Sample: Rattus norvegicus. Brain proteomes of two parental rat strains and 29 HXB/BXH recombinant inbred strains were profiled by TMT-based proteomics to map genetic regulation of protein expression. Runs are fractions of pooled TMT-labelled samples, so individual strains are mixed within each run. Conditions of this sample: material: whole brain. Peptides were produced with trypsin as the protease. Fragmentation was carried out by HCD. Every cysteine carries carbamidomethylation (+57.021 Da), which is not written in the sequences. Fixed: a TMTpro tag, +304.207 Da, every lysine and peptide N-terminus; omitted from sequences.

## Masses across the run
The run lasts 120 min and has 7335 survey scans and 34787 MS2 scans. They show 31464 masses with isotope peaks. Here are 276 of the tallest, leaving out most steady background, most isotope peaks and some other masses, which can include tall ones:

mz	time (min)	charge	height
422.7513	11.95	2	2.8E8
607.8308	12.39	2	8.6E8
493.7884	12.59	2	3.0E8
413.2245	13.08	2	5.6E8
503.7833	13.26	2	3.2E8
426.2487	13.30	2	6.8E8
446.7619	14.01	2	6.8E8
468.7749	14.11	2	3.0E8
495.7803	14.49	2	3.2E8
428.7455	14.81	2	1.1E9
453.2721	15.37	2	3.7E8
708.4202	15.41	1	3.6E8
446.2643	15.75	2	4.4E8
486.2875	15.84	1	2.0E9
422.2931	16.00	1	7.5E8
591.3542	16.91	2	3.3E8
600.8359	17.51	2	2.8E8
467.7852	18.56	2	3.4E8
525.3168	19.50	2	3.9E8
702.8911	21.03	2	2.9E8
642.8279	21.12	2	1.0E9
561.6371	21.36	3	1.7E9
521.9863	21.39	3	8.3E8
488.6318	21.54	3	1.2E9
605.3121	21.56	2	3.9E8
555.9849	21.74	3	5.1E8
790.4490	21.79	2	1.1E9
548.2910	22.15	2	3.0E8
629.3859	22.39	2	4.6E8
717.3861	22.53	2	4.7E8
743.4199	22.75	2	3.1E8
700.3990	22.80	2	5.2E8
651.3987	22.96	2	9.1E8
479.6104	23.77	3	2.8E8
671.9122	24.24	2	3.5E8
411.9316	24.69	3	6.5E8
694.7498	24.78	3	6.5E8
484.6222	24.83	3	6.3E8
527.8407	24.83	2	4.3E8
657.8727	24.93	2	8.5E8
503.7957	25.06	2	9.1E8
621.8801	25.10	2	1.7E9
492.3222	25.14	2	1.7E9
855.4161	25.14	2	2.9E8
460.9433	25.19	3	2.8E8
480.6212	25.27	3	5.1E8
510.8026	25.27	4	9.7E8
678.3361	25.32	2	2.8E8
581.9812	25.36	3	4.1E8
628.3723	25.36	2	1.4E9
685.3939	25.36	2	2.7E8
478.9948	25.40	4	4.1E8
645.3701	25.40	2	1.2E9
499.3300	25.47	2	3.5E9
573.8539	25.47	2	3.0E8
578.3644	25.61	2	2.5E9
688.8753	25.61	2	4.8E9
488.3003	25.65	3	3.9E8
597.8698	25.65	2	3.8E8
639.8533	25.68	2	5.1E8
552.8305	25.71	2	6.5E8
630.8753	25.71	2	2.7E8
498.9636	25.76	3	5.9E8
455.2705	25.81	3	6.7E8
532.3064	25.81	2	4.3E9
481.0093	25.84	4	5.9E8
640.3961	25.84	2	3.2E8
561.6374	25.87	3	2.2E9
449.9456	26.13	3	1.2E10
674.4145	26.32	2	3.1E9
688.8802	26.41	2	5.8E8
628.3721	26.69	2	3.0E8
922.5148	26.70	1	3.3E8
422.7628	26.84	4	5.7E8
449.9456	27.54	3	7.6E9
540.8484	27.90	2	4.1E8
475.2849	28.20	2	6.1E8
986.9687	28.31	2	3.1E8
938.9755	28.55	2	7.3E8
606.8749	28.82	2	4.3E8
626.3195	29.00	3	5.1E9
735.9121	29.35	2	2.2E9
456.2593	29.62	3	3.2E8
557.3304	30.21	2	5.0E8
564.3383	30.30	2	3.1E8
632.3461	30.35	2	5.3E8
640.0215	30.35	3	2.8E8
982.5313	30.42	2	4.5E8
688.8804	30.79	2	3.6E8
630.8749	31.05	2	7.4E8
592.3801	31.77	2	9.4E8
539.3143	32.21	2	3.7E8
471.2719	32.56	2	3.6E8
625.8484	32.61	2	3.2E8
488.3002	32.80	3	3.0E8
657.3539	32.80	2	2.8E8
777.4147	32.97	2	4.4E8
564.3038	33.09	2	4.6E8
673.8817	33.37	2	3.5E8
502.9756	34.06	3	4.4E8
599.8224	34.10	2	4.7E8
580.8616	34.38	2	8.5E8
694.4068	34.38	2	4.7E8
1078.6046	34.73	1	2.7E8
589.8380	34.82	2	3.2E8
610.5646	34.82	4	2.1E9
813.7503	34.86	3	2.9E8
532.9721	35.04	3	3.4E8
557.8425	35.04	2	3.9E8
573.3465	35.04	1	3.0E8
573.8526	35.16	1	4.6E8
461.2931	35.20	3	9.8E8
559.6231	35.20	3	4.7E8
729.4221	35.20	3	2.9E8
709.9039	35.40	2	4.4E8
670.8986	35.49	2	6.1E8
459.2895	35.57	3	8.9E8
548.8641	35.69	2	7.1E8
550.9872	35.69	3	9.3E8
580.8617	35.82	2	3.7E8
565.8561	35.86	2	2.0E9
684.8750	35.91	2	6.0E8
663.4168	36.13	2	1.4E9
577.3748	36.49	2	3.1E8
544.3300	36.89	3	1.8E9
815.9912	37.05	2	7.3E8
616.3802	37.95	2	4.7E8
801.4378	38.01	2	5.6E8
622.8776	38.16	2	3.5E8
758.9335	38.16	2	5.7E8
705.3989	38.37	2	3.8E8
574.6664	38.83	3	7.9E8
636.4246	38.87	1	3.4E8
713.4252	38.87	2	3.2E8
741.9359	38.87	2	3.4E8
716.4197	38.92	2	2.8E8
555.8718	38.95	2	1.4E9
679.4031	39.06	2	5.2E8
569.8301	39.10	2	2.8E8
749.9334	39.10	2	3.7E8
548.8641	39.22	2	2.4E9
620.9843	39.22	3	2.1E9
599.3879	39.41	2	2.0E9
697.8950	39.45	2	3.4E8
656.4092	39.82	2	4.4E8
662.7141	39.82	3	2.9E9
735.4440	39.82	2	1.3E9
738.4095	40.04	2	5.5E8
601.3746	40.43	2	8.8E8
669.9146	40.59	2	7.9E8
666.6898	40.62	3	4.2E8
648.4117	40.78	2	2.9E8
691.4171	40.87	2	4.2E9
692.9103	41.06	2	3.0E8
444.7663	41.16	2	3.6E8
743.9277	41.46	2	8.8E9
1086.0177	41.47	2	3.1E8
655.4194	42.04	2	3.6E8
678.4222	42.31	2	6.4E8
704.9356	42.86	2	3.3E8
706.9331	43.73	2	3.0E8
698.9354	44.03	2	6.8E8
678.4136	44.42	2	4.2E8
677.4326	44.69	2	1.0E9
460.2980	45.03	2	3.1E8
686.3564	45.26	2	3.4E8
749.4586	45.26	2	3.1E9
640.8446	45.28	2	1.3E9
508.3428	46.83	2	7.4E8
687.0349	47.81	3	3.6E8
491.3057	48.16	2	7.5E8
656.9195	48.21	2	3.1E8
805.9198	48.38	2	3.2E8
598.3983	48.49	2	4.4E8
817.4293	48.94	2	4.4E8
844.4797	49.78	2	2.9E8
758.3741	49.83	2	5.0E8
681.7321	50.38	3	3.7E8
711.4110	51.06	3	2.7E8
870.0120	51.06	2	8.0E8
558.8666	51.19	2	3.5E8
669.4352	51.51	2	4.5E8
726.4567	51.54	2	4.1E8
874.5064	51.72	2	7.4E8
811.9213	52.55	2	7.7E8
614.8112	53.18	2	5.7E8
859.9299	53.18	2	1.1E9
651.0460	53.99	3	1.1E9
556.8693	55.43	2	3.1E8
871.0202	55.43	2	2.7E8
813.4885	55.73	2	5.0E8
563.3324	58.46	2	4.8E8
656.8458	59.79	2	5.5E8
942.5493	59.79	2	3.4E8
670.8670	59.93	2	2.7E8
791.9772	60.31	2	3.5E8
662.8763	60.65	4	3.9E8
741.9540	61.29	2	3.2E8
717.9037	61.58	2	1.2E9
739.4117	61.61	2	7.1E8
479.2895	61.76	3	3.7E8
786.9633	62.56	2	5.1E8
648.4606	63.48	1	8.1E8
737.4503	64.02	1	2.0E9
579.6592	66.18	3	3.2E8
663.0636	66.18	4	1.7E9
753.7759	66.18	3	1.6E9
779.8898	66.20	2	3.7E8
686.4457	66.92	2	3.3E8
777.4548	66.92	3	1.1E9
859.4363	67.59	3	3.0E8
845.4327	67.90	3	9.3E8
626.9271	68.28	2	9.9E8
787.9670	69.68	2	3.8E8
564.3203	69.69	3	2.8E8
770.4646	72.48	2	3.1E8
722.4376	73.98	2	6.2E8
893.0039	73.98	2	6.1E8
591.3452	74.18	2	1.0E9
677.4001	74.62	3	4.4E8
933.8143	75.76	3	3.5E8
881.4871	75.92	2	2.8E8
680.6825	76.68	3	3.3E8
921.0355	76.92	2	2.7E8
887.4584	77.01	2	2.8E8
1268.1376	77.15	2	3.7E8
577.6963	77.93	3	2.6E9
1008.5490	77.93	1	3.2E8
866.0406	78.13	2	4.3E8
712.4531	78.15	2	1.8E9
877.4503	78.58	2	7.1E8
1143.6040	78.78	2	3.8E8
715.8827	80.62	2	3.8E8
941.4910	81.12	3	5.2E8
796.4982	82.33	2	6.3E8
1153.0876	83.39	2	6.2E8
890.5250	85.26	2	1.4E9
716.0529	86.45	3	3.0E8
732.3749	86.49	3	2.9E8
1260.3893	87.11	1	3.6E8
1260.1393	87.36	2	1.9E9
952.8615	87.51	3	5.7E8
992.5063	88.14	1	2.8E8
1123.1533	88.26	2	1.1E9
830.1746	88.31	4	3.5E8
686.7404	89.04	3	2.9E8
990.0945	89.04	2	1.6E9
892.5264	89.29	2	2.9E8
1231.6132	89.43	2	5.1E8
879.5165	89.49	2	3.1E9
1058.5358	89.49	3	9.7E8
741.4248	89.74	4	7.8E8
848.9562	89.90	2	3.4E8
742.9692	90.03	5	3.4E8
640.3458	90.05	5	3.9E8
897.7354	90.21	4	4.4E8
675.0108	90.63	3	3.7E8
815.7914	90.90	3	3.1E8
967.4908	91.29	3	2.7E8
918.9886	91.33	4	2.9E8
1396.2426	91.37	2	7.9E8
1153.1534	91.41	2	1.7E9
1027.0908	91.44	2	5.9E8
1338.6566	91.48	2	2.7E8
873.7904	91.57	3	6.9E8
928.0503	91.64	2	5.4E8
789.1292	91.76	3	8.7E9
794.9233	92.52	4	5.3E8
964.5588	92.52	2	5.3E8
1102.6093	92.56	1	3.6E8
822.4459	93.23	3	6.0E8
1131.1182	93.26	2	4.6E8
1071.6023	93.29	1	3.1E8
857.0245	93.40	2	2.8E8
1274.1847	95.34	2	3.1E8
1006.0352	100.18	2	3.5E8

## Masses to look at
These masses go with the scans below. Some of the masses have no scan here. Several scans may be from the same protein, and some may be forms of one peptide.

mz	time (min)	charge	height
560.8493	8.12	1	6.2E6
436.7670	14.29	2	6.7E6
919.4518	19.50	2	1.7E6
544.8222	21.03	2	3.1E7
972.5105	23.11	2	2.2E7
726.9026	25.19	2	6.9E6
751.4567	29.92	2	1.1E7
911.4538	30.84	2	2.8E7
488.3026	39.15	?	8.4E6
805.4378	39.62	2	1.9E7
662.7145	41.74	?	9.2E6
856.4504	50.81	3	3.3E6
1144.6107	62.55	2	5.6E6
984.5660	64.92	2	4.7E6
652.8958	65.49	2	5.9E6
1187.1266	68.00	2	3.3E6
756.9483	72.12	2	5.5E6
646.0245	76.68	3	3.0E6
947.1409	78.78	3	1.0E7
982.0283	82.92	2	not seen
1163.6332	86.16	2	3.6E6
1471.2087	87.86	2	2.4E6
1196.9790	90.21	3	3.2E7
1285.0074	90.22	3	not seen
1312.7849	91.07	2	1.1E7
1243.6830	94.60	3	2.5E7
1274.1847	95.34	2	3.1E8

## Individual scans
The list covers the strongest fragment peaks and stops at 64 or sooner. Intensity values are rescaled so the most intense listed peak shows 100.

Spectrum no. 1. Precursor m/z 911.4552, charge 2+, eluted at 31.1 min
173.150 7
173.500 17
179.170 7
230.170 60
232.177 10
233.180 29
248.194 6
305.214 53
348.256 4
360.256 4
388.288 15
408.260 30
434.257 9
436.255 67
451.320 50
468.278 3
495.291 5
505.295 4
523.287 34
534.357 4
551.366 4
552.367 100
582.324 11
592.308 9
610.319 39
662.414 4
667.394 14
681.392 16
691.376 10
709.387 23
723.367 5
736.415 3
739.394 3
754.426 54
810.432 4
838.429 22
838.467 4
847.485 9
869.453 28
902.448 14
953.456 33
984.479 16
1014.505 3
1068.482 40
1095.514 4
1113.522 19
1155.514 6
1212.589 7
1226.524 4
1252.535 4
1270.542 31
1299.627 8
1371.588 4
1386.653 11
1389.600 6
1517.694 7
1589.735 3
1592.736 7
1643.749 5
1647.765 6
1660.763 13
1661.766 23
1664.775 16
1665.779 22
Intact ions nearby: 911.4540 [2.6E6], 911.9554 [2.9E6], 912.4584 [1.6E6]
Best match: MSSVEDDSDTK
Certainty: confident
Ions assigned: [(305.214, "intact tag"), (408.260, "a1"), (436.255, "b1"), (451.320, "y1"), (495.291, "a2"), (523.287, "b2"), (534.357, "y2-H2O"), (552.367, "y2"), (582.324, "a3"), (592.308, "b3-H2O"), (610.319, "b3"), (667.394, "y3"), (681.392, "a4"), (691.376, "b4-H2O"), (709.387, "b4"), (736.415, "y4-H2O"), (754.426, "y4"), (810.432, "a5"), (838.429, "b5"), (869.453, "y5"), (902.448, "prec-H2O 2+"), (953.456, "b6"), (984.479, "y6"), (1068.482, "b7"), (1095.514, "y7-H2O"), (1113.522, "y7"), (1155.514, "b8"), (1212.589, "y8"), (1252.535, "b9-H2O"), (1270.542, "b9"), (1299.627, "y9"), (1371.588, "b10"), (1386.653, "y10")]

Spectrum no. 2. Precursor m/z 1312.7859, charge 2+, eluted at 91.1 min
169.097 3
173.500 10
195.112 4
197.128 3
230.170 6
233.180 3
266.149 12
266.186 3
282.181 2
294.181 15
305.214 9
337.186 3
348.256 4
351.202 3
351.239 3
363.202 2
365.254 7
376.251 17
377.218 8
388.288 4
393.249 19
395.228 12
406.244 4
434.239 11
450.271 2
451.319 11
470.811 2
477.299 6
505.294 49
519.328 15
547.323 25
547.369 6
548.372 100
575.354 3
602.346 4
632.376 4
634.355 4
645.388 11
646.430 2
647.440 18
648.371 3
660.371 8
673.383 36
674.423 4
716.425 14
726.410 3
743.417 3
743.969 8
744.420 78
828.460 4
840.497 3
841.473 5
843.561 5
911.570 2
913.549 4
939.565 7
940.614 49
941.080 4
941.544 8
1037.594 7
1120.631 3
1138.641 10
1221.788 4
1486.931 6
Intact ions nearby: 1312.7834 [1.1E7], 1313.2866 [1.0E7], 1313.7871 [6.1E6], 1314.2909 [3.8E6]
Best match: AEPAAPPVTPPAPALPPVVPK
Certainty: confident
Ions assigned: [(169.097, "int PA"), (195.112, "int PP"), (197.128, "int PV"), (266.149, "int APP"), (282.181, "int PAL"), (294.181, "int PPV"), (305.214, "intact tag"), (337.186, "int PAAP"), (348.256, "a1"), (363.202, "int PPAP"), (376.251, "b1"), (393.249, "int PPVV"), (395.228, "int PPVT"), (434.239, "int PAAPP"), (450.271, "int PAPAL"), (451.319, "y1"), (477.299, "a2"), (505.294, "b2"), (547.323, "int PPAPAL"), (548.372, "y2"), (575.354, "int PALPPV"), (602.346, "b3"), (645.388, "a4"), (647.440, "y3"), (673.383, "b4"), (716.425, "a5"), (726.410, "b5-H2O"), (743.969, "y12 2+"), (744.420, "b5"), (841.473, "b6"), (843.561, "y5"), (940.614, "y6"), (941.080, "y16 2+"), (1037.594, "b8"), (1120.631, "b9-H2O"), (1138.641, "b9"), (1221.788, "y9"), (1486.931, "y12")]

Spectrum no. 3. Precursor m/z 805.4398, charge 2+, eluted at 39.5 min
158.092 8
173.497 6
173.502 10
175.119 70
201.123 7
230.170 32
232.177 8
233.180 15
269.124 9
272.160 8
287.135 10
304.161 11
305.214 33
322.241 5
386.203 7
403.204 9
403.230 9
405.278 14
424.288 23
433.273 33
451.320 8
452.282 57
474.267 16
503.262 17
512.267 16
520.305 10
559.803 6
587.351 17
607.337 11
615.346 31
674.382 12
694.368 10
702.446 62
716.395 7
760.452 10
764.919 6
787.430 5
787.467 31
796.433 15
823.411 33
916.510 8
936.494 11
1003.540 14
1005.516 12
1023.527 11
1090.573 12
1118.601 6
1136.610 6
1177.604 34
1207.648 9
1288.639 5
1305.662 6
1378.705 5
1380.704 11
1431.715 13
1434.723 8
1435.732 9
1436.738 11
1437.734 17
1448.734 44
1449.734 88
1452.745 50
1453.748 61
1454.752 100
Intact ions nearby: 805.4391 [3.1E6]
Best match: QSSSEISLAVER
Certainty: confident
Ions assigned: [(158.092, "y1-NH3"), (175.119, "y1"), (272.160, "int SLA"), (287.135, "y2-NH3"), (304.161, "y2"), (305.214, "intact tag"), (386.203, "y3-NH3"), (403.230, "y3"), (405.278, "a1"), (433.273, "b1"), (474.267, "y4"), (520.305, "b2"), (587.351, "y5"), (607.337, "b3"), (674.382, "y6"), (694.368, "b4"), (787.467, "y7"), (796.433, "prec-H2O 2+"), (823.411, "b5"), (916.510, "y8"), (936.494, "b6"), (1003.540, "y9"), (1005.516, "b7-H2O"), (1023.527, "b7"), (1090.573, "y10"), (1118.601, "b8-H2O"), (1136.610, "b8"), (1177.604, "y11"), (1207.648, "b9")]

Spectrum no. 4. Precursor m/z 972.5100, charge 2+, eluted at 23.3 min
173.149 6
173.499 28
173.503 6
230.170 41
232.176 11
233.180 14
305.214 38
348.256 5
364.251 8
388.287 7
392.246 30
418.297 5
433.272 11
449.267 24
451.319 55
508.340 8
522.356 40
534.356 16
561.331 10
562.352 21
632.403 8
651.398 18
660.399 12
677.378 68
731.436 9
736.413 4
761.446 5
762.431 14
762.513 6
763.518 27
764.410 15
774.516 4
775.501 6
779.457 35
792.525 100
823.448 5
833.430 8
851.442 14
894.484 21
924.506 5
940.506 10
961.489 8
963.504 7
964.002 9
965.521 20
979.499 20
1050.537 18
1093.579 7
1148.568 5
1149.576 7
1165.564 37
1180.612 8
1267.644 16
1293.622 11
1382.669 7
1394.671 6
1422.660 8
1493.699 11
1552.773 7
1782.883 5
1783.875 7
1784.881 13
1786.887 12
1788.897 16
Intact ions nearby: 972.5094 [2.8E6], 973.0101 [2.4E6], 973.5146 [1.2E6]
Best match: SGIDSSQADQEAK
Certainty: confident
Ions assigned: [(305.214, "intact tag"), (364.251, "a1"), (392.246, "b1"), (449.267, "b2"), (451.319, "y1"), (522.356, "y2"), (534.356, "a3"), (562.352, "b3"), (651.398, "y3"), (677.378, "b4"), (736.413, "a5"), (761.446, "y4-H2O"), (762.431, "y4-NH3"), (764.410, "b5"), (779.457, "y4"), (823.448, "a6"), (833.430, "b6-H2O"), (851.442, "b6"), (894.484, "y5"), (961.489, "b7-H2O"), (963.504, "prec-H2O 2+"), (964.002, "prec-NH3 2+"), (965.521, "y6"), (979.499, "b7"), (1050.537, "b8"), (1093.579, "y7"), (1165.564, "b9"), (1180.612, "y8"), (1267.644, "y9"), (1293.622, "b10"), (1382.669, "y10"), (1394.671, "a11"), (1422.660, "b11"), (1493.699, "b12"), (1552.773, "y12")]

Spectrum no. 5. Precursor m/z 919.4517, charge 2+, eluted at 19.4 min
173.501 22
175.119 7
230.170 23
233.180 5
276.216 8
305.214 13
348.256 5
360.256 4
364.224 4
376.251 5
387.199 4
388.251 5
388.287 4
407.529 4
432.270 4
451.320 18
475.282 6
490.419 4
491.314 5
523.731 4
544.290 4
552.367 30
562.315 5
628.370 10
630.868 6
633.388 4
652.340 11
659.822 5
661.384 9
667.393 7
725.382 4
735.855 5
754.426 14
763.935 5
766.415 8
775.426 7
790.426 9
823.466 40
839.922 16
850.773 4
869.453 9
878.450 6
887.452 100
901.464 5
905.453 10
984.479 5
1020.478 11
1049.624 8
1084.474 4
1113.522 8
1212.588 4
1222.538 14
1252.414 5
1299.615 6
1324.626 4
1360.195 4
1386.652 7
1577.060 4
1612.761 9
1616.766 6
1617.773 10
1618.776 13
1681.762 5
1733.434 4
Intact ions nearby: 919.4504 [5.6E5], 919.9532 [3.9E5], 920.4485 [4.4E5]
Relative to scan 1, this peptide measures about 15.99 Da heavier. Shared peaks include scan 1's y3, y4, y5, y6, y7, y8, y9 and y10. Moved by the same mass: scan 1's b4 to 725.382, b7 to 1084.474.
Best match: M[+15.9949]SSVEDDSDTK
Certainty: confident
Ions assigned: [(305.214, "intact tag"), (451.320, "y1"), (475.282, "b2-CH4SO"), (552.367, "y2"), (562.315, "b3-CH4SO"), (661.384, "b4-CH4SO"), (667.393, "y3"), (725.382, "b4"), (754.426, "y4"), (790.426, "b5-CH4SO"), (869.453, "y5"), (887.452, "prec-CH4SO 2+"), (905.453, "b6-CH4SO"), (984.479, "y6"), (1020.478, "b7-CH4SO"), (1084.474, "b7"), (1113.522, "y7"), (1212.588, "y8"), (1222.538, "b9-CH4SO"), (1299.615, "y9"), (1386.652, "y10")]

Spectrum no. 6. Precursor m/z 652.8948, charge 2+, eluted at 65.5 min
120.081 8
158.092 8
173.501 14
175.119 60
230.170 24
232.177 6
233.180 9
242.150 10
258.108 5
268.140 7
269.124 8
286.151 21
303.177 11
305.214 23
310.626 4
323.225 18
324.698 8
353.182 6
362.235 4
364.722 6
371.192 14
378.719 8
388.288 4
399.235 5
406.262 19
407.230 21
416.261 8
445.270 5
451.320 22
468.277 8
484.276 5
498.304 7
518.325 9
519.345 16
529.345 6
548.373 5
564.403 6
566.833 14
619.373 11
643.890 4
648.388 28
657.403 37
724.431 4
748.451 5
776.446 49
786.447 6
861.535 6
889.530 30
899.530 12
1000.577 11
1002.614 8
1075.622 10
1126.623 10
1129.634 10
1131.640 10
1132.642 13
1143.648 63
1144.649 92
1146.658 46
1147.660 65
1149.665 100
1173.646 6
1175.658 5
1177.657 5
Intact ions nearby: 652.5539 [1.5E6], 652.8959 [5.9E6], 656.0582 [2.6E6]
Best match: TLEQLIQR
Certainty: confident
Ions assigned: [(158.092, "y1-NH3"), (175.119, "y1"), (286.151, "y2-NH3"), (303.177, "y2"), (305.214, "intact tag"), (353.182, "int LEQ-H2O"), (371.192, "int LEQ"), (399.235, "y3-NH3"), (406.262, "b1"), (416.261, "y3"), (484.276, "int LEQL"), (519.345, "b2"), (529.345, "y4"), (643.890, "prec-H2O 2+"), (648.388, "b3"), (657.403, "y5"), (748.451, "a4"), (776.446, "b4"), (786.447, "y6"), (861.535, "a5"), (889.530, "b5"), (899.530, "y7"), (1002.614, "b6")]

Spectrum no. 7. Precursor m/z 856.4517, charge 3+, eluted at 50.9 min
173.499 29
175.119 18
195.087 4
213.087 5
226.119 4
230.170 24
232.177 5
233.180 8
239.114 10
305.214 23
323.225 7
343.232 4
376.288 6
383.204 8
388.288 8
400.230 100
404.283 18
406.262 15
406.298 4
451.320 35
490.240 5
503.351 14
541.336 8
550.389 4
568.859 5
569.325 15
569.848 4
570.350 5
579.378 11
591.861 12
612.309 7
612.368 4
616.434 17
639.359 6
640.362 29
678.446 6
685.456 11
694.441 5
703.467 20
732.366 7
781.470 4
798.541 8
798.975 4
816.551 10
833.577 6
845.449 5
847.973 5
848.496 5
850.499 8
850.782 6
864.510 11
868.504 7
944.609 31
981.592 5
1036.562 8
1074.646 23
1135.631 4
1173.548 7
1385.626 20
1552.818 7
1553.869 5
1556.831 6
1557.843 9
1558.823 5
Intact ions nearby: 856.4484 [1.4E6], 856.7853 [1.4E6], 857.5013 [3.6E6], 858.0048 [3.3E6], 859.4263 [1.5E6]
Best match: VVLSLQHTPDATSNSTPDPQR
Certainty: confident
Ions assigned: [(175.119, "y1"), (213.087, "int PD"), (226.119, "int PQ"), (239.114, "int HT"), (305.214, "intact tag"), (376.288, "a1"), (383.204, "y3-NH3"), (400.230, "y3"), (404.283, "b1"), (503.351, "b2"), (541.336, "b7 2+"), (591.861, "b8 2+"), (612.309, "y5"), (616.434, "b3"), (685.456, "b4-H2O"), (703.467, "b4"), (798.541, "b5-H2O"), (816.551, "b5"), (850.782, "prec-NH3 3+"), (944.609, "b6"), (1173.548, "y11"), (1385.626, "y13")]

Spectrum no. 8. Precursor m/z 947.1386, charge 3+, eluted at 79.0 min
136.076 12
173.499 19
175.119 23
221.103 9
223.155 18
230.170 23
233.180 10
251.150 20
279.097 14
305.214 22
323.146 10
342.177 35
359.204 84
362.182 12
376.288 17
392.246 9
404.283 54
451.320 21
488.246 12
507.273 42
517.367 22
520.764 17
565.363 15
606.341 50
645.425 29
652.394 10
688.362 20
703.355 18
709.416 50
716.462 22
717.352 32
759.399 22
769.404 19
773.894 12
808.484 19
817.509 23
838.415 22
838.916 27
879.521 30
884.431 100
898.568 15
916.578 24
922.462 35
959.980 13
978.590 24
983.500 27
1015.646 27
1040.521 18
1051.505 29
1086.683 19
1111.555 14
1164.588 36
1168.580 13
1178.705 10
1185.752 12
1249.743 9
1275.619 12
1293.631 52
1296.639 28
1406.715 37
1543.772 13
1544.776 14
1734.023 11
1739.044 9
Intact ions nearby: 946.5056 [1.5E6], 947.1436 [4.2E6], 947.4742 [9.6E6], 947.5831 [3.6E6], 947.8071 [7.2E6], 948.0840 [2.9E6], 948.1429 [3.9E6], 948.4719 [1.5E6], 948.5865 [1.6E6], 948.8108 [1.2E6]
Best match: SDVYDVGAGQHLELEYASLEPSR
Certainty: confident
Ions assigned: [(136.076, "immonium Y"), (175.119, "y1"), (223.155, "int HL-CO"), (251.150, "int HL"), (279.097, "int YD"), (305.214, "intact tag"), (323.146, "int GQH"), (342.177, "y3-NH3"), (359.204, "y3"), (392.246, "b1"), (488.246, "y4"), (507.273, "b2"), (606.341, "b3"), (688.362, "y6"), (717.352, "b11 2+"), (759.399, "y7"), (769.404, "b4"), (773.894, "b12 2+"), (838.415, "b13 2+"), (838.916, "b13 2+ isotope"), (884.431, "b5"), (922.462, "y8"), (983.500, "b6"), (1040.521, "b7"), (1051.505, "y9"), (1111.555, "b8"), (1164.588, "y10"), (1168.580, "b9"), (1275.619, "y11-H2O"), (1293.631, "y11"), (1296.639, "b10"), (1406.715, "y12"), (1543.772, "y13"), (1544.776, "y13 isotope")]
Probably co-isolated: VLQATVVAVGSGGK [z=2] - y1 451.320, b2 517.367, y3 565.363, b3 645.425, y4 652.394, y5 709.416, b4 716.462, y6 808.484, b5 817.509, y7 879.521, b6 916.578, y8 978.590, b7 1015.646, b8 1086.683, y10 1178.705, b9 1185.752, y11 1249.743

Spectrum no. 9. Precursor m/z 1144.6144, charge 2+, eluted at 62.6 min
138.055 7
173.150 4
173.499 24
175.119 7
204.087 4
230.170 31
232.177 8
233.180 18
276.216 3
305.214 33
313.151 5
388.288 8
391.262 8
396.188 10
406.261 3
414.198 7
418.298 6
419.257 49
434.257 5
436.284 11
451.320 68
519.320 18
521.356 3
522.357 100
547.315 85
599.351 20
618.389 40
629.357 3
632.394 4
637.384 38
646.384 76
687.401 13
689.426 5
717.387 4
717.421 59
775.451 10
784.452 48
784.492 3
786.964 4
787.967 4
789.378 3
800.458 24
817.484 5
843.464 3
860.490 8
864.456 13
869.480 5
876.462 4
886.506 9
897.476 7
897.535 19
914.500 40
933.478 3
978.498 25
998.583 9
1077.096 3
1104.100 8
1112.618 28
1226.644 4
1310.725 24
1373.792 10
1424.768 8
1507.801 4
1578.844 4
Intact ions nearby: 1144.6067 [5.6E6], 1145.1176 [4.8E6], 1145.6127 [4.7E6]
Best match: NQVAM[+15.9949]NPTNTIFDAK
Certainty: confident
Ions assigned: [(305.214, "intact tag"), (313.151, "int NPT"), (391.262, "a1"), (414.198, "int PTNT"), (419.257, "b1"), (451.320, "y1"), (519.320, "a2"), (522.357, "y2"), (547.315, "b2"), (618.389, "a3"), (629.357, "b3-NH3"), (637.384, "y3"), (646.384, "b3"), (689.426, "a4"), (717.421, "b4"), (784.452, "y4"), (800.458, "b5-CH4SO"), (864.456, "b5"), (897.535, "y5"), (914.500, "b6-CH4SO"), (978.498, "b6"), (998.583, "y6"), (1112.618, "y7"), (1226.644, "b9-CH4SO"), (1310.725, "y9"), (1424.768, "y10"), (1507.801, "y11-CH4SO"), (1578.844, "y12-CH4SO")]

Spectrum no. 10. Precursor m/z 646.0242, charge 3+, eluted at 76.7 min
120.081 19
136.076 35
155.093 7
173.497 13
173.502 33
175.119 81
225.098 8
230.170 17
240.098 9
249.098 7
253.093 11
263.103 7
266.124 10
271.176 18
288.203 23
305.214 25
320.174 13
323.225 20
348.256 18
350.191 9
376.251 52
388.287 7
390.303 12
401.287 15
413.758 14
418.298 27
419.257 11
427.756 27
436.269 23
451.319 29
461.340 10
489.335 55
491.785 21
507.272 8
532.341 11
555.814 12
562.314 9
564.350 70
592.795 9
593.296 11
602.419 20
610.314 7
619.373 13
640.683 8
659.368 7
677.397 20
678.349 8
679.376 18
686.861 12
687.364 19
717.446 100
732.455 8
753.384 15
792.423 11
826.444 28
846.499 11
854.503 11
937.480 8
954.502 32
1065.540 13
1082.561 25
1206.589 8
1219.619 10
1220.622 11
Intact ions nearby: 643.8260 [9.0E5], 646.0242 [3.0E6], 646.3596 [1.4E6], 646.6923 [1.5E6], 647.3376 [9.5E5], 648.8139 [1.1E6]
Best match: AILDHQQFDYIIR
Certainty: confident
Ions assigned: [(120.081, "immonium F"), (136.076, "immonium Y"), (175.119, "y1"), (225.098, "int DH-CO"), (253.093, "int DH"), (263.103, "int FD"), (266.124, "int HQ"), (271.176, "y2-NH3"), (288.203, "y2"), (305.214, "intact tag"), (348.256, "a1"), (376.251, "b1"), (401.287, "y3"), (427.756, "b5 2+"), (461.340, "a2"), (489.335, "b2"), (491.785, "b6 2+"), (555.814, "b7 2+"), (564.350, "y4"), (602.419, "b3"), (610.314, "y9 2+"), (678.349, "b9-NH3 2+"), (679.376, "y5"), (686.861, "b9 2+"), (687.364, "b9 2+ isotope"), (717.446, "b4"), (826.444, "y6"), (854.503, "b5"), (937.480, "y7-NH3"), (954.502, "y7"), (1065.540, "y8-NH3"), (1082.561, "y8"), (1219.619, "y9"), (1220.622, "y9 isotope")]

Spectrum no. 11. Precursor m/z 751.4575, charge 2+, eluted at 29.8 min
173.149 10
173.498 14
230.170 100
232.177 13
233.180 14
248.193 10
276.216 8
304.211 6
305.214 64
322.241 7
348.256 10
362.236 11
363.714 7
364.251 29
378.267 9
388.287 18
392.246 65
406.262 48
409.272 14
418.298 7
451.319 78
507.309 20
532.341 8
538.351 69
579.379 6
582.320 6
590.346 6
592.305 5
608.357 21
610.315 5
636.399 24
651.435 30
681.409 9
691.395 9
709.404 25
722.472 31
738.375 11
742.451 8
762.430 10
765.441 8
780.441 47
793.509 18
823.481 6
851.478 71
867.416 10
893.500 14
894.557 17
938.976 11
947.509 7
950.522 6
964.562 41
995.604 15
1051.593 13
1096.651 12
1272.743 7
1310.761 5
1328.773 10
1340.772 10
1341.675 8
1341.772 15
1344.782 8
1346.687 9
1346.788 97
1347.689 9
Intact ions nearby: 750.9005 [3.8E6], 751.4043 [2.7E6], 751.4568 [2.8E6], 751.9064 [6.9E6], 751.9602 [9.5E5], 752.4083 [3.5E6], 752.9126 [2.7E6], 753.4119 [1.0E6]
Best match: TTTTAAISK
Certainty: confident
Ions assigned: [(305.214, "intact tag"), (378.267, "a1"), (406.262, "b1"), (451.319, "y1"), (507.309, "b2"), (538.351, "y2"), (590.346, "b3-H2O"), (608.357, "b3"), (651.435, "y3"), (681.409, "a4"), (691.395, "b4-H2O"), (709.404, "b4"), (722.472, "y4"), (742.451, "prec-H2O 2+"), (762.430, "b5-H2O"), (780.441, "b5"), (793.509, "y5"), (823.481, "a6"), (851.478, "b6"), (894.557, "y6"), (964.562, "b7"), (995.604, "y7"), (1051.593, "b8"), (1096.651, "y8")]

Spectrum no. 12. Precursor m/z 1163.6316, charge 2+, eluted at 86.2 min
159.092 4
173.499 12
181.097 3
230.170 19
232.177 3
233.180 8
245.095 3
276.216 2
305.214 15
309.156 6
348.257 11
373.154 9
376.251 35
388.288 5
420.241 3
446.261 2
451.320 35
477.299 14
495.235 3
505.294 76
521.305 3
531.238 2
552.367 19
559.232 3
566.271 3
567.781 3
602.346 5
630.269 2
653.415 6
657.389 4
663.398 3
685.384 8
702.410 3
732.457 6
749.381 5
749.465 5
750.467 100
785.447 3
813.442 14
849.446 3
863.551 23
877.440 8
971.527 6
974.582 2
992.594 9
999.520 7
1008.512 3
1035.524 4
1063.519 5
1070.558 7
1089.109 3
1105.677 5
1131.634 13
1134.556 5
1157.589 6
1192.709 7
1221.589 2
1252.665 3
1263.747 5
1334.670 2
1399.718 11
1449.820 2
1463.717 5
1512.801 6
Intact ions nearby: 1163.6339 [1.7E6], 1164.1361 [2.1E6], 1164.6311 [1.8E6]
Best match: AEPM[+15.9949]QWASLELPTTK
Certainty: confident
Ions assigned: [(159.092, "immonium W"), (245.095, "int PM[+15.9949]"), (305.214, "intact tag"), (348.257, "a1"), (373.154, "int PM[+15.9949]Q"), (376.251, "b1"), (451.320, "y1"), (477.299, "a2"), (505.294, "b2"), (552.367, "y2"), (559.232, "int PM[+15.9949]QW"), (602.346, "b3"), (630.269, "int PM[+15.9949]QWA"), (653.415, "y3"), (685.384, "b4-CH4SO"), (732.457, "y4-H2O"), (749.381, "b4"), (750.467, "y4"), (813.442, "b5-CH4SO"), (849.446, "a5"), (863.551, "y5"), (877.440, "b5"), (974.582, "y6-H2O"), (992.594, "y6"), (999.520, "b6-CH4SO"), (1035.524, "a6"), (1063.519, "b6"), (1070.558, "b7-CH4SO"), (1105.677, "y7"), (1131.634, "prec-CH4SO 2+"), (1134.556, "b7"), (1157.589, "b8-CH4SO"), (1192.709, "y8"), (1221.589, "b8"), (1263.747, "y9"), (1334.670, "b9"), (1399.718, "b10-CH4SO"), (1449.820, "y10"), (1463.717, "b10"), (1512.801, "b11-CH4SO")]

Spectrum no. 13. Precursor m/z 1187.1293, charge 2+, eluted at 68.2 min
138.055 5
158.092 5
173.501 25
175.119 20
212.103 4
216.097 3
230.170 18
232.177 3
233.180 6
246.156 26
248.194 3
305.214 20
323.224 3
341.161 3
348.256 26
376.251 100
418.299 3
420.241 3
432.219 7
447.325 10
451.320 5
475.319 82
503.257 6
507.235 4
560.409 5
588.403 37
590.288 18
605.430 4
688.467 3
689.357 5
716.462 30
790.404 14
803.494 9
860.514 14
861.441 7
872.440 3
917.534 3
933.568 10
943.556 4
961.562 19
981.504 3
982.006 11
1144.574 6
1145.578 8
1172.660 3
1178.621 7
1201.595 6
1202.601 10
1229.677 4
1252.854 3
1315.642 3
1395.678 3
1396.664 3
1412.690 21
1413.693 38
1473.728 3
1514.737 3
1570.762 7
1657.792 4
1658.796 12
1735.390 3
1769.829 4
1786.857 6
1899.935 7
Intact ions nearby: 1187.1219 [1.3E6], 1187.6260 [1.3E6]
Best match: AVLQSGTPNGPWATVSAGEAR
Certainty: confident
Ions assigned: [(158.092, "y1-NH3"), (175.119, "y1"), (212.103, "int PN"), (216.097, "int QS"), (246.156, "y2"), (305.214, "intact tag"), (341.161, "int GPW"), (348.256, "a1"), (376.251, "b1"), (432.219, "y4"), (447.325, "a2"), (475.319, "b2"), (503.257, "y5"), (560.409, "a3"), (588.403, "b3"), (590.288, "y6"), (688.467, "a4"), (689.357, "y7"), (716.462, "b4"), (790.404, "y8"), (803.494, "b5"), (860.514, "b6"), (861.441, "y9"), (933.568, "a7"), (943.556, "b7-H2O"), (961.562, "b7"), (1144.574, "y11"), (1172.660, "b9"), (1178.621, "prec-NH3 2+"), (1201.595, "y12"), (1229.677, "b10"), (1315.642, "y13"), (1412.690, "y14"), (1570.762, "y16"), (1657.792, "y17")]

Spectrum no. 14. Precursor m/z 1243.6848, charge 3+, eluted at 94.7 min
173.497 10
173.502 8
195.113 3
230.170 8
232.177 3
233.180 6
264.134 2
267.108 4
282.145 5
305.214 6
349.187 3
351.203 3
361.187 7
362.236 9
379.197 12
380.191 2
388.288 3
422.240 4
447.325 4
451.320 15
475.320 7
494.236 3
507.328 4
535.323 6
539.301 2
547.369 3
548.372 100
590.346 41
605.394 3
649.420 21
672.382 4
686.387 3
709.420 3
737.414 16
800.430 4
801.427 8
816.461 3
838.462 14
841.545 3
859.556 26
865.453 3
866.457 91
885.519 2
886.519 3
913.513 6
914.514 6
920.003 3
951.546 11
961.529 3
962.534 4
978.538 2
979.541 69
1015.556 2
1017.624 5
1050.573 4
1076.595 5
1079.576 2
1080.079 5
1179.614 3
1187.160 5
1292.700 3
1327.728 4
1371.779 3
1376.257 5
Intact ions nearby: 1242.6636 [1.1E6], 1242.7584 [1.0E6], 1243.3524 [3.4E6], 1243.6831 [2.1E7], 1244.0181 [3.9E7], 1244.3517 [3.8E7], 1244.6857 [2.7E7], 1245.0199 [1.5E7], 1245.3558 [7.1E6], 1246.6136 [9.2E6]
Best match: GLDFEIPPPSPPLNLHELSGPAEGTPLTPK
Certainty: fairly confident
Ions assigned: [(195.113, "int PP"), (264.134, "int PPS-H2O"), (267.108, "int HE"), (282.145, "int PPS"), (305.214, "intact tag"), (362.236, "b1"), (379.197, "int PPPS"), (380.191, "int LHE"), (422.240, "int PPLN"), (447.325, "a2"), (451.320, "y1"), (475.320, "b2"), (494.236, "int NLHE"), (535.323, "int PPLNL"), (548.372, "y2"), (590.346, "b3"), (649.420, "y3"), (672.382, "int PPLNLH"), (686.387, "y11 2+"), (709.420, "a4"), (737.414, "b4"), (838.462, "a5"), (841.545, "y5-H2O"), (859.556, "y5"), (866.457, "b5"), (951.546, "a6"), (961.529, "b6-H2O"), (962.534, "b6-H2O isotope"), (979.541, "b6"), (1017.624, "y7"), (1076.595, "b7"), (1079.576, "b17 2+"), (1080.079, "b17 2+ isotope"), (1371.779, "y11")]

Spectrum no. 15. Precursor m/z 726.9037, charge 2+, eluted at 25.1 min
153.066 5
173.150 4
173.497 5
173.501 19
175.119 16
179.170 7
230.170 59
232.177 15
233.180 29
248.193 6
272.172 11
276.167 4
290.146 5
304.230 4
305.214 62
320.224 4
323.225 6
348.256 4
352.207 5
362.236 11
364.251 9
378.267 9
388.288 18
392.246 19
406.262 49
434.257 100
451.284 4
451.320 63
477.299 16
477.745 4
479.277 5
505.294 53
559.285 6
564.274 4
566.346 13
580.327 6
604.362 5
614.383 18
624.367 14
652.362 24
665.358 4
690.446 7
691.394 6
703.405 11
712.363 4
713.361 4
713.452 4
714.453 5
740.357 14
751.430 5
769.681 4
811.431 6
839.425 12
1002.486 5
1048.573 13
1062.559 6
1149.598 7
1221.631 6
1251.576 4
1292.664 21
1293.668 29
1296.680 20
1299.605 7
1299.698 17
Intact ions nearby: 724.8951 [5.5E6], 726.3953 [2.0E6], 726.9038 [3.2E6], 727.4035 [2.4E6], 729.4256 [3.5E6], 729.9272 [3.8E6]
Best match: SSTCVYK
Certainty: confident
Ions assigned: [(305.214, "intact tag"), (364.251, "a1"), (392.246, "b1"), (451.284, "a2"), (451.320, "y1"), (479.277, "b2"), (580.327, "b3"), (614.383, "y2"), (712.363, "a4"), (713.452, "y3"), (740.357, "b4"), (811.431, "a5"), (839.425, "b5"), (1002.486, "b6")]

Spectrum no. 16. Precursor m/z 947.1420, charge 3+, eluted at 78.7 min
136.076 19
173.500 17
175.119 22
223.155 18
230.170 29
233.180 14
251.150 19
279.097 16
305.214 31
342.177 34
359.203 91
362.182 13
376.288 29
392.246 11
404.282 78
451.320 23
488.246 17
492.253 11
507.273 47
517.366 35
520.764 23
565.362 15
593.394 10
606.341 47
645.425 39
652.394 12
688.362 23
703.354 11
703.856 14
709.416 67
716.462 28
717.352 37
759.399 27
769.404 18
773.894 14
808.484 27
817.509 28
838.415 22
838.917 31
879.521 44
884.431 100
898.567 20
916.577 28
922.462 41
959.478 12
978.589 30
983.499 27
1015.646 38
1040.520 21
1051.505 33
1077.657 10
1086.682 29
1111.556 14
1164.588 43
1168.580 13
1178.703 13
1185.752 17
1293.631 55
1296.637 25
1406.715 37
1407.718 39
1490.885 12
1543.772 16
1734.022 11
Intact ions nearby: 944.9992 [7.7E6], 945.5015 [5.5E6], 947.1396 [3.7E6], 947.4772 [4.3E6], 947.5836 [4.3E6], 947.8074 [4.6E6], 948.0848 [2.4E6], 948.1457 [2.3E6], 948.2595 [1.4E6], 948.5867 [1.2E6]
The same precursor as scan 8 and at about the same time. Recurring here: scan 8's y6, y7, y8, y9, y10, y11, y12 and y13.
Best match: SDVYDVGAGQHLELEYASLEPSR
Certainty: confident
Ions assigned: [(136.076, "immonium Y"), (175.119, "y1"), (223.155, "int HL-CO"), (251.150, "int HL"), (279.097, "int YD"), (305.214, "intact tag"), (342.177, "y3-NH3"), (359.203, "y3"), (392.246, "b1"), (488.246, "y4"), (507.273, "b2"), (606.341, "b3"), (688.362, "y6"), (703.856, "y12 2+"), (717.352, "b11 2+"), (759.399, "y7"), (769.404, "b4"), (773.894, "b12 2+"), (838.415, "b13 2+"), (838.917, "b13 2+ isotope"), (884.431, "b5"), (922.462, "y8"), (959.478, "b15 2+"), (983.499, "b6"), (1040.520, "b7"), (1051.505, "y9"), (1111.556, "b8"), (1164.588, "y10"), (1168.580, "b9"), (1293.631, "y11"), (1296.637, "b10"), (1406.715, "y12"), (1407.718, "y12 isotope"), (1543.772, "y13")]
Probably co-isolated: VLQATVVAVGSGGK [z=2] - y1 451.320, b2 517.366, y3 565.362, b3 645.425, y4 652.394, y5 709.416, b4 716.462, y6 808.484, b5 817.509, y7 879.521, b6 916.577, y8 978.589, b7 1015.646, y9 1077.657, b8 1086.682, y10 1178.703, b9 1185.752, y13 1490.885

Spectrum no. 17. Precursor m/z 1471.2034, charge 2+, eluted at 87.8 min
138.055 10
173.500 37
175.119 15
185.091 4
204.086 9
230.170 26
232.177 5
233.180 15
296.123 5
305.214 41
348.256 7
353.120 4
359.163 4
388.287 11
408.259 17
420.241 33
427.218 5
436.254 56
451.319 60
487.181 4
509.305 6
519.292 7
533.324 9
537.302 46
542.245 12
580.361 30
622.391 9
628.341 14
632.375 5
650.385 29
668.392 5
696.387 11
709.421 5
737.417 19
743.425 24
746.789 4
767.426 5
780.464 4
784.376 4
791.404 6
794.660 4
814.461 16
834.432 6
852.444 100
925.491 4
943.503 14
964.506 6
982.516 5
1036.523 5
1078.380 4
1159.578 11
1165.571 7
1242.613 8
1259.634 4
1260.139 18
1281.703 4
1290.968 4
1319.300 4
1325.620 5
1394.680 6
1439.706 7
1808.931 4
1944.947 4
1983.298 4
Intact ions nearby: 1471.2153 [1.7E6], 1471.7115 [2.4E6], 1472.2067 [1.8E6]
Best match: MTLSDPSELDELM[+15.9949]SEEAYEK
Certainty: fairly confident
Ions assigned: [(185.091, "int PS"), (305.214, "intact tag"), (408.259, "a1"), (427.218, "int PSEL"), (436.254, "b1"), (451.319, "y1"), (509.305, "a2"), (519.292, "b2-H2O"), (537.302, "b2"), (542.245, "int PSELD"), (580.361, "y2"), (622.391, "a3"), (632.375, "b3-H2O"), (650.385, "b3"), (709.421, "a4"), (737.417, "b4"), (743.425, "y3"), (814.461, "y4"), (834.432, "b5-H2O"), (852.444, "b5"), (925.491, "y5-H2O"), (943.503, "y5"), (1036.523, "b7"), (1159.578, "y7"), (1165.571, "b8"), (1242.613, "y8-CH4SO")]

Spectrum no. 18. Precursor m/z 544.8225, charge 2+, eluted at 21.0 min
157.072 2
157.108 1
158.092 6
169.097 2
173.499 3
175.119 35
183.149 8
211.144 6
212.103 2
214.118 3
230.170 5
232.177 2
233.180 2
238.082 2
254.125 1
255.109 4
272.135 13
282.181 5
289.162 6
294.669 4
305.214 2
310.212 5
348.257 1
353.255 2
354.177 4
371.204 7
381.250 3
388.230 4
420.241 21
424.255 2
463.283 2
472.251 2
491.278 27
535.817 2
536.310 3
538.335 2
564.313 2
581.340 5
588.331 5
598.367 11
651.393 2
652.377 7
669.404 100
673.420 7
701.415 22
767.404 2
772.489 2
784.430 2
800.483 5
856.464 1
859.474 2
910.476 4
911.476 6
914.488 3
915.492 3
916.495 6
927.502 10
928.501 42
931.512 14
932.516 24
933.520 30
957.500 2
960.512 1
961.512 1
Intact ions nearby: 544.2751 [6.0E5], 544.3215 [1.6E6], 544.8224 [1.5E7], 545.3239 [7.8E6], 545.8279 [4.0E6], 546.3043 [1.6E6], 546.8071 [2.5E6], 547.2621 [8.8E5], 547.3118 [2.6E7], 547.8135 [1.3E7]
Best match: DAPIVNR
Certainty: confident
Ions assigned: [(157.108, "y1-H2O"), (158.092, "y1-NH3"), (169.097, "int AP"), (175.119, "y1"), (183.149, "int PI-CO"), (211.144, "int PI"), (214.118, "int VN"), (272.135, "y2-NH3"), (282.181, "int API"), (289.162, "y2"), (305.214, "intact tag"), (310.212, "int PIV"), (371.204, "y3-NH3"), (381.250, "int APIV"), (388.230, "y3"), (420.241, "b1"), (424.255, "int PIVN"), (463.283, "a2"), (491.278, "b2"), (535.817, "prec-H2O 2+"), (536.310, "prec-NH3 2+"), (581.340, "y5-NH3"), (588.331, "b3"), (598.367, "y5"), (652.377, "y6-NH3"), (669.404, "y6"), (673.420, "a4"), (701.415, "b4"), (772.489, "a5"), (800.483, "b5")]

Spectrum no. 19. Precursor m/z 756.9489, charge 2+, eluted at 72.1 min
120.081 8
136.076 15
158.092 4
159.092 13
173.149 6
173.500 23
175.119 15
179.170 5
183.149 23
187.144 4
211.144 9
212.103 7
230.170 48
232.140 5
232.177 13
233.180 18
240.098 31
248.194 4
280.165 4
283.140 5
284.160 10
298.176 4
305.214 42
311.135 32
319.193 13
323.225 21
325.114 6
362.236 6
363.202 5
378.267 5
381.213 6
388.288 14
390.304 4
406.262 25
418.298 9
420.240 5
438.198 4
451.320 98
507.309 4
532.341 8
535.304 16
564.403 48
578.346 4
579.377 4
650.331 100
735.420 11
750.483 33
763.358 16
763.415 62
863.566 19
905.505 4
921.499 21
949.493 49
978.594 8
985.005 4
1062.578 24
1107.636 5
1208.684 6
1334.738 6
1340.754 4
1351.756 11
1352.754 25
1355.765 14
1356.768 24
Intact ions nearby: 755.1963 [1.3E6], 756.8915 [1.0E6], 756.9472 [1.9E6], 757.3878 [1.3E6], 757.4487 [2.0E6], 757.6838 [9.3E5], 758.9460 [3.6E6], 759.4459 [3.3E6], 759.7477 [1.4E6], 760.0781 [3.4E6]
Best match: TEDLWLK
Certainty: confident
Ions assigned: [(159.092, "immonium W"), (305.214, "intact tag"), (378.267, "a1"), (406.262, "b1"), (451.320, "y1"), (507.309, "a2"), (535.304, "b2"), (564.403, "y2"), (650.331, "b3"), (735.420, "a4"), (750.483, "y3"), (763.415, "b4"), (863.566, "y4"), (921.499, "a5"), (949.493, "b5"), (978.594, "y5"), (1062.578, "b6"), (1107.636, "y6")]

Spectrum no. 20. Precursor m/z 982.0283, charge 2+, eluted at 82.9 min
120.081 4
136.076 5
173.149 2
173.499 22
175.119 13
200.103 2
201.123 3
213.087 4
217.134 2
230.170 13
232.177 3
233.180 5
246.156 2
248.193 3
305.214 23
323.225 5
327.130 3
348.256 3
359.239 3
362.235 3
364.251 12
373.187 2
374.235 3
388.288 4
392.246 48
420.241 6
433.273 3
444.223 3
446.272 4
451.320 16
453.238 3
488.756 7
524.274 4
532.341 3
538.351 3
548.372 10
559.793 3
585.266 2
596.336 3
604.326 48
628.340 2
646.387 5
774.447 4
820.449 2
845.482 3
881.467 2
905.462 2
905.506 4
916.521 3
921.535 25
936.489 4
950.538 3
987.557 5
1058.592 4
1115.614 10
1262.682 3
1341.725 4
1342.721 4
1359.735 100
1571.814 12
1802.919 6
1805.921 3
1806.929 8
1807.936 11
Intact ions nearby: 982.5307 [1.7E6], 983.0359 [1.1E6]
Best match: SPDPFGAAAAQSLSLAR
Certainty: confident
Ions assigned: [(120.081, "immonium F"), (175.119, "y1"), (200.103, "int AQ"), (201.123, "int SL"), (213.087, "int PD"), (246.156, "y2"), (305.214, "intact tag"), (359.239, "y3"), (364.251, "a1"), (373.187, "int PFGA"), (392.246, "b1"), (444.223, "int PFGAA"), (446.272, "y4"), (585.266, "int PDPFGA"), (604.326, "b3"), (646.387, "y6"), (774.447, "y7"), (845.482, "y8"), (905.462, "b6"), (916.521, "y9"), (987.557, "y10"), (1058.592, "y11"), (1115.614, "y12"), (1262.682, "y13"), (1341.725, "y14-H2O"), (1342.721, "y14-NH3"), (1359.735, "y14"), (1571.814, "y16")]

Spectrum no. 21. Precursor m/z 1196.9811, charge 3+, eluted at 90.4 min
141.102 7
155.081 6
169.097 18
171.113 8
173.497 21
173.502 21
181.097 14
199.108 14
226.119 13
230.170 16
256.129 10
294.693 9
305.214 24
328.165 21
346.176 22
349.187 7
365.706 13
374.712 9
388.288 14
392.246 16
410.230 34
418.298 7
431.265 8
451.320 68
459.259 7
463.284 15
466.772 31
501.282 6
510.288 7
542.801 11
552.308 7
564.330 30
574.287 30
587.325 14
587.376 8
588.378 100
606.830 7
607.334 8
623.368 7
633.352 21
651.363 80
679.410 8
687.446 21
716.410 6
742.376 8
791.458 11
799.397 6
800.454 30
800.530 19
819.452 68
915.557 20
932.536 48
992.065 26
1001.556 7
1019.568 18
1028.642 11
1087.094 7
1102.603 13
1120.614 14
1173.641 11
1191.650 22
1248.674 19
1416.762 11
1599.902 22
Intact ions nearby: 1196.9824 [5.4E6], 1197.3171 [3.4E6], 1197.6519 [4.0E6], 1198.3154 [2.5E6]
Best match: SATSPALSTAGPAPTFIDPASSTQLDLVHK
Certainty: confident
Ions assigned: [(141.102, "int PA-CO"), (155.081, "int GP"), (169.097, "int PA"), (171.113, "int PT-CO"), (181.097, "int PT-H2O"), (199.108, "int PT"), (226.119, "int AGP"), (256.129, "int SPA"), (294.693, "y2 2+"), (305.214, "intact tag"), (328.165, "int PTF-H2O"), (346.176, "int PTF"), (392.246, "b1"), (451.320, "y1"), (459.259, "int PTFI"), (463.284, "b2"), (564.330, "b3"), (574.287, "int PTFID"), (588.378, "y2"), (623.368, "a4"), (633.352, "b4-H2O"), (651.363, "b4"), (687.446, "y3"), (716.410, "y10 2+"), (791.458, "a6"), (800.454, "y12 2+"), (800.530, "y4"), (819.452, "b6"), (915.557, "y5"), (932.536, "b7"), (1001.556, "b8-H2O"), (1019.568, "b8"), (1028.642, "y6"), (1087.094, "y17 2+"), (1102.603, "b9-H2O"), (1120.614, "b9"), (1173.641, "b10-H2O"), (1191.650, "b10"), (1248.674, "b11"), (1416.762, "b13"), (1599.902, "y12")]

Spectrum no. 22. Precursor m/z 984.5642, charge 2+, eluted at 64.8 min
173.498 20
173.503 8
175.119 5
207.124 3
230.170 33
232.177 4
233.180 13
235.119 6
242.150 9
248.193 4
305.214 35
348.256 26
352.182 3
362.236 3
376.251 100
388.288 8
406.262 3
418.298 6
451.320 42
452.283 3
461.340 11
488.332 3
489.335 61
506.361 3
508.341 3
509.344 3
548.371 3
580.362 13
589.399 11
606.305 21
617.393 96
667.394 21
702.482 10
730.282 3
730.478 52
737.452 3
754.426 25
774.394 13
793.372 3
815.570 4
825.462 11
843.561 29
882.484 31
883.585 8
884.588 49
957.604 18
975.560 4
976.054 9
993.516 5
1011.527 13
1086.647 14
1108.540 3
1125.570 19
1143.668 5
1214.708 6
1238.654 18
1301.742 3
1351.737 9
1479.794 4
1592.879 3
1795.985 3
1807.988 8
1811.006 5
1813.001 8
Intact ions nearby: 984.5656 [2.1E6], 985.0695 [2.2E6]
Best match: AIQILNEGASSEK
Certainty: confident
Ions assigned: [(242.150, "int IQ"), (305.214, "intact tag"), (348.256, "a1"), (376.251, "b1"), (451.320, "y1"), (461.340, "a2"), (489.335, "b2"), (580.362, "y2"), (589.399, "a3"), (617.393, "b3"), (667.394, "y3"), (702.482, "a4"), (730.478, "b4"), (754.426, "y4"), (815.570, "a5"), (825.462, "y5"), (843.561, "b5"), (882.484, "y6"), (957.604, "b6"), (975.560, "prec-H2O 2+"), (976.054, "prec-NH3 2+"), (993.516, "y7-H2O"), (1011.527, "y7"), (1086.647, "b7"), (1108.540, "y8-NH3"), (1125.570, "y8"), (1143.668, "b8"), (1214.708, "b9"), (1238.654, "y9"), (1301.742, "b10"), (1351.737, "y10"), (1479.794, "y11"), (1592.879, "y12")]

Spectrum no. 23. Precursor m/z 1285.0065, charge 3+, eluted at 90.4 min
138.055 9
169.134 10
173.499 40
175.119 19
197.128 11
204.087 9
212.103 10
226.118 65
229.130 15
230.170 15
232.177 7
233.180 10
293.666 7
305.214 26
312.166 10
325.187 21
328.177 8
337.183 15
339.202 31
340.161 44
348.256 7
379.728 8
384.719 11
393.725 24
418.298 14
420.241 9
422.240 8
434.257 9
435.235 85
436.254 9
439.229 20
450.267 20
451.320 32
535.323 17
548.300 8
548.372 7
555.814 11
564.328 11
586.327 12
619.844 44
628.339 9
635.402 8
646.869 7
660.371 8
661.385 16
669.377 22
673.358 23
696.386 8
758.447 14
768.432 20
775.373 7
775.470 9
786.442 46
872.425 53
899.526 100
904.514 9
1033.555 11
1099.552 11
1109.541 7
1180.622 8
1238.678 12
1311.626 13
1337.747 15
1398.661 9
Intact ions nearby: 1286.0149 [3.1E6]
Best match: GSHSLLPNQVPVPQLPVQSATSPDLNPPQDPYR
Certainty: fairly confident
Ions assigned: [(169.134, "int VP-CO"), (175.119, "y1"), (197.128, "int VP"), (212.103, "int PN"), (226.118, "int PQ"), (293.666, "b3 2+"), (305.214, "intact tag"), (325.187, "int LPN"), (328.177, "b4-H2O 2+"), (337.183, "b4 2+"), (339.202, "int PQL"), (340.161, "int PNQ"), (384.719, "b5-H2O 2+"), (393.725, "b5 2+"), (422.240, "int PVPQ"), (435.235, "y3"), (436.254, "int PQLP"), (439.229, "int PNQV"), (450.267, "b6 2+"), (535.323, "int PVPQL"), (555.814, "b8 2+"), (586.327, "b3"), (619.844, "b9 2+"), (660.371, "b10-H2O 2+"), (669.377, "b10 2+"), (673.358, "b4"), (758.447, "a5"), (768.432, "b5-H2O"), (775.373, "y6"), (786.442, "b5"), (872.425, "y7"), (899.526, "b6"), (1099.552, "y9"), (1238.678, "b9"), (1311.626, "y11"), (1337.747, "b10"), (1398.661, "y12")]

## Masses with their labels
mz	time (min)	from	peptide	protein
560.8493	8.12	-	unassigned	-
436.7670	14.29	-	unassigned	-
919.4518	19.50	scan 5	M[+15.9949]SSVEDDSDTK	Safb
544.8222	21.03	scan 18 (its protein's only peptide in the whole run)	DAPIVNR	Fn1 (rests on one peptide)
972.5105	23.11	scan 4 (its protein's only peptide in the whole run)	SGIDSSQADQEAK	Ube2j1 (rests on one peptide)
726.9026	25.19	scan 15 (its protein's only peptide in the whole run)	SSTCVYK	Rnf123 (rests on one peptide)
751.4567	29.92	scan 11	TTTTAAISK	Mvd
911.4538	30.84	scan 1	MSSVEDDSDTK	Safb
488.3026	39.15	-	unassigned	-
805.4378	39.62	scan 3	QSSSEISLAVER	Prrc2a
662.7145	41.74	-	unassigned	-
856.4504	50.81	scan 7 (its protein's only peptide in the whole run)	VVLSLQHTPDATSNSTPDPQR	Nup98 (rests on one peptide)
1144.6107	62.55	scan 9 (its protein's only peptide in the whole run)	NQVAM[+15.9949]NPTNTIFDAK	Hspa2 (rests on one peptide)
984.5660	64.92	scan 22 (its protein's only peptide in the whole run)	AIQILNEGASSEK	Mios (rests on one peptide)
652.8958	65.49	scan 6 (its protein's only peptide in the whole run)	TLEQLIQR	Arc (rests on one peptide)
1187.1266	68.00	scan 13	AVLQSGTPNGPWATVSAGEAR	Ache
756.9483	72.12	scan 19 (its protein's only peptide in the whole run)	TEDLWLK	Dstyk (rests on one peptide)
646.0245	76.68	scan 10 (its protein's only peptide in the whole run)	AILDHQQFDYIIR	Sbf2 (rests on one peptide)
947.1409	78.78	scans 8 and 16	SDVYDVGAGQHLELEYASLEPSR	Vps13c
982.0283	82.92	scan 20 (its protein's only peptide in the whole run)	SPDPFGAAAAQSLSLAR	Tsc22d4 (rests on one peptide)
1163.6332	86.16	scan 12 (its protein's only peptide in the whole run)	AEPM[+15.9949]QWASLELPTTK	Chordc1 (rests on one peptide)
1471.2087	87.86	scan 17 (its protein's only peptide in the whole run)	MTLSDPSELDELM[+15.9949]SEEAYEK	Gcsh (rests on one peptide)
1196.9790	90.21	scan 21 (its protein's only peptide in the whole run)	SATSPALSTAGPAPTFIDPASSTQLDLVHK	Ripor1 (rests on one peptide)
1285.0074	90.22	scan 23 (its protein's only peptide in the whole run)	GSHSLLPNQVPVPQLPVQSATSPDLNPPQDPYR	Tcf4 (rests on one peptide)
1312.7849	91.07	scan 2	AEPAAPPVTPPAPALPPVVPK	Prrc2a
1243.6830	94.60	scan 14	GLDFEIPPPSPPLNLHELSGPAEGTPLTPK	Srcin1
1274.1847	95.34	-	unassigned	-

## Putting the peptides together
- Scans 2 and 3: 2 peptides of Protein PRRC2A (Prrc2a, Q6MG48). These scans cover residues 454-465 and 505-525 of its 2161 residues.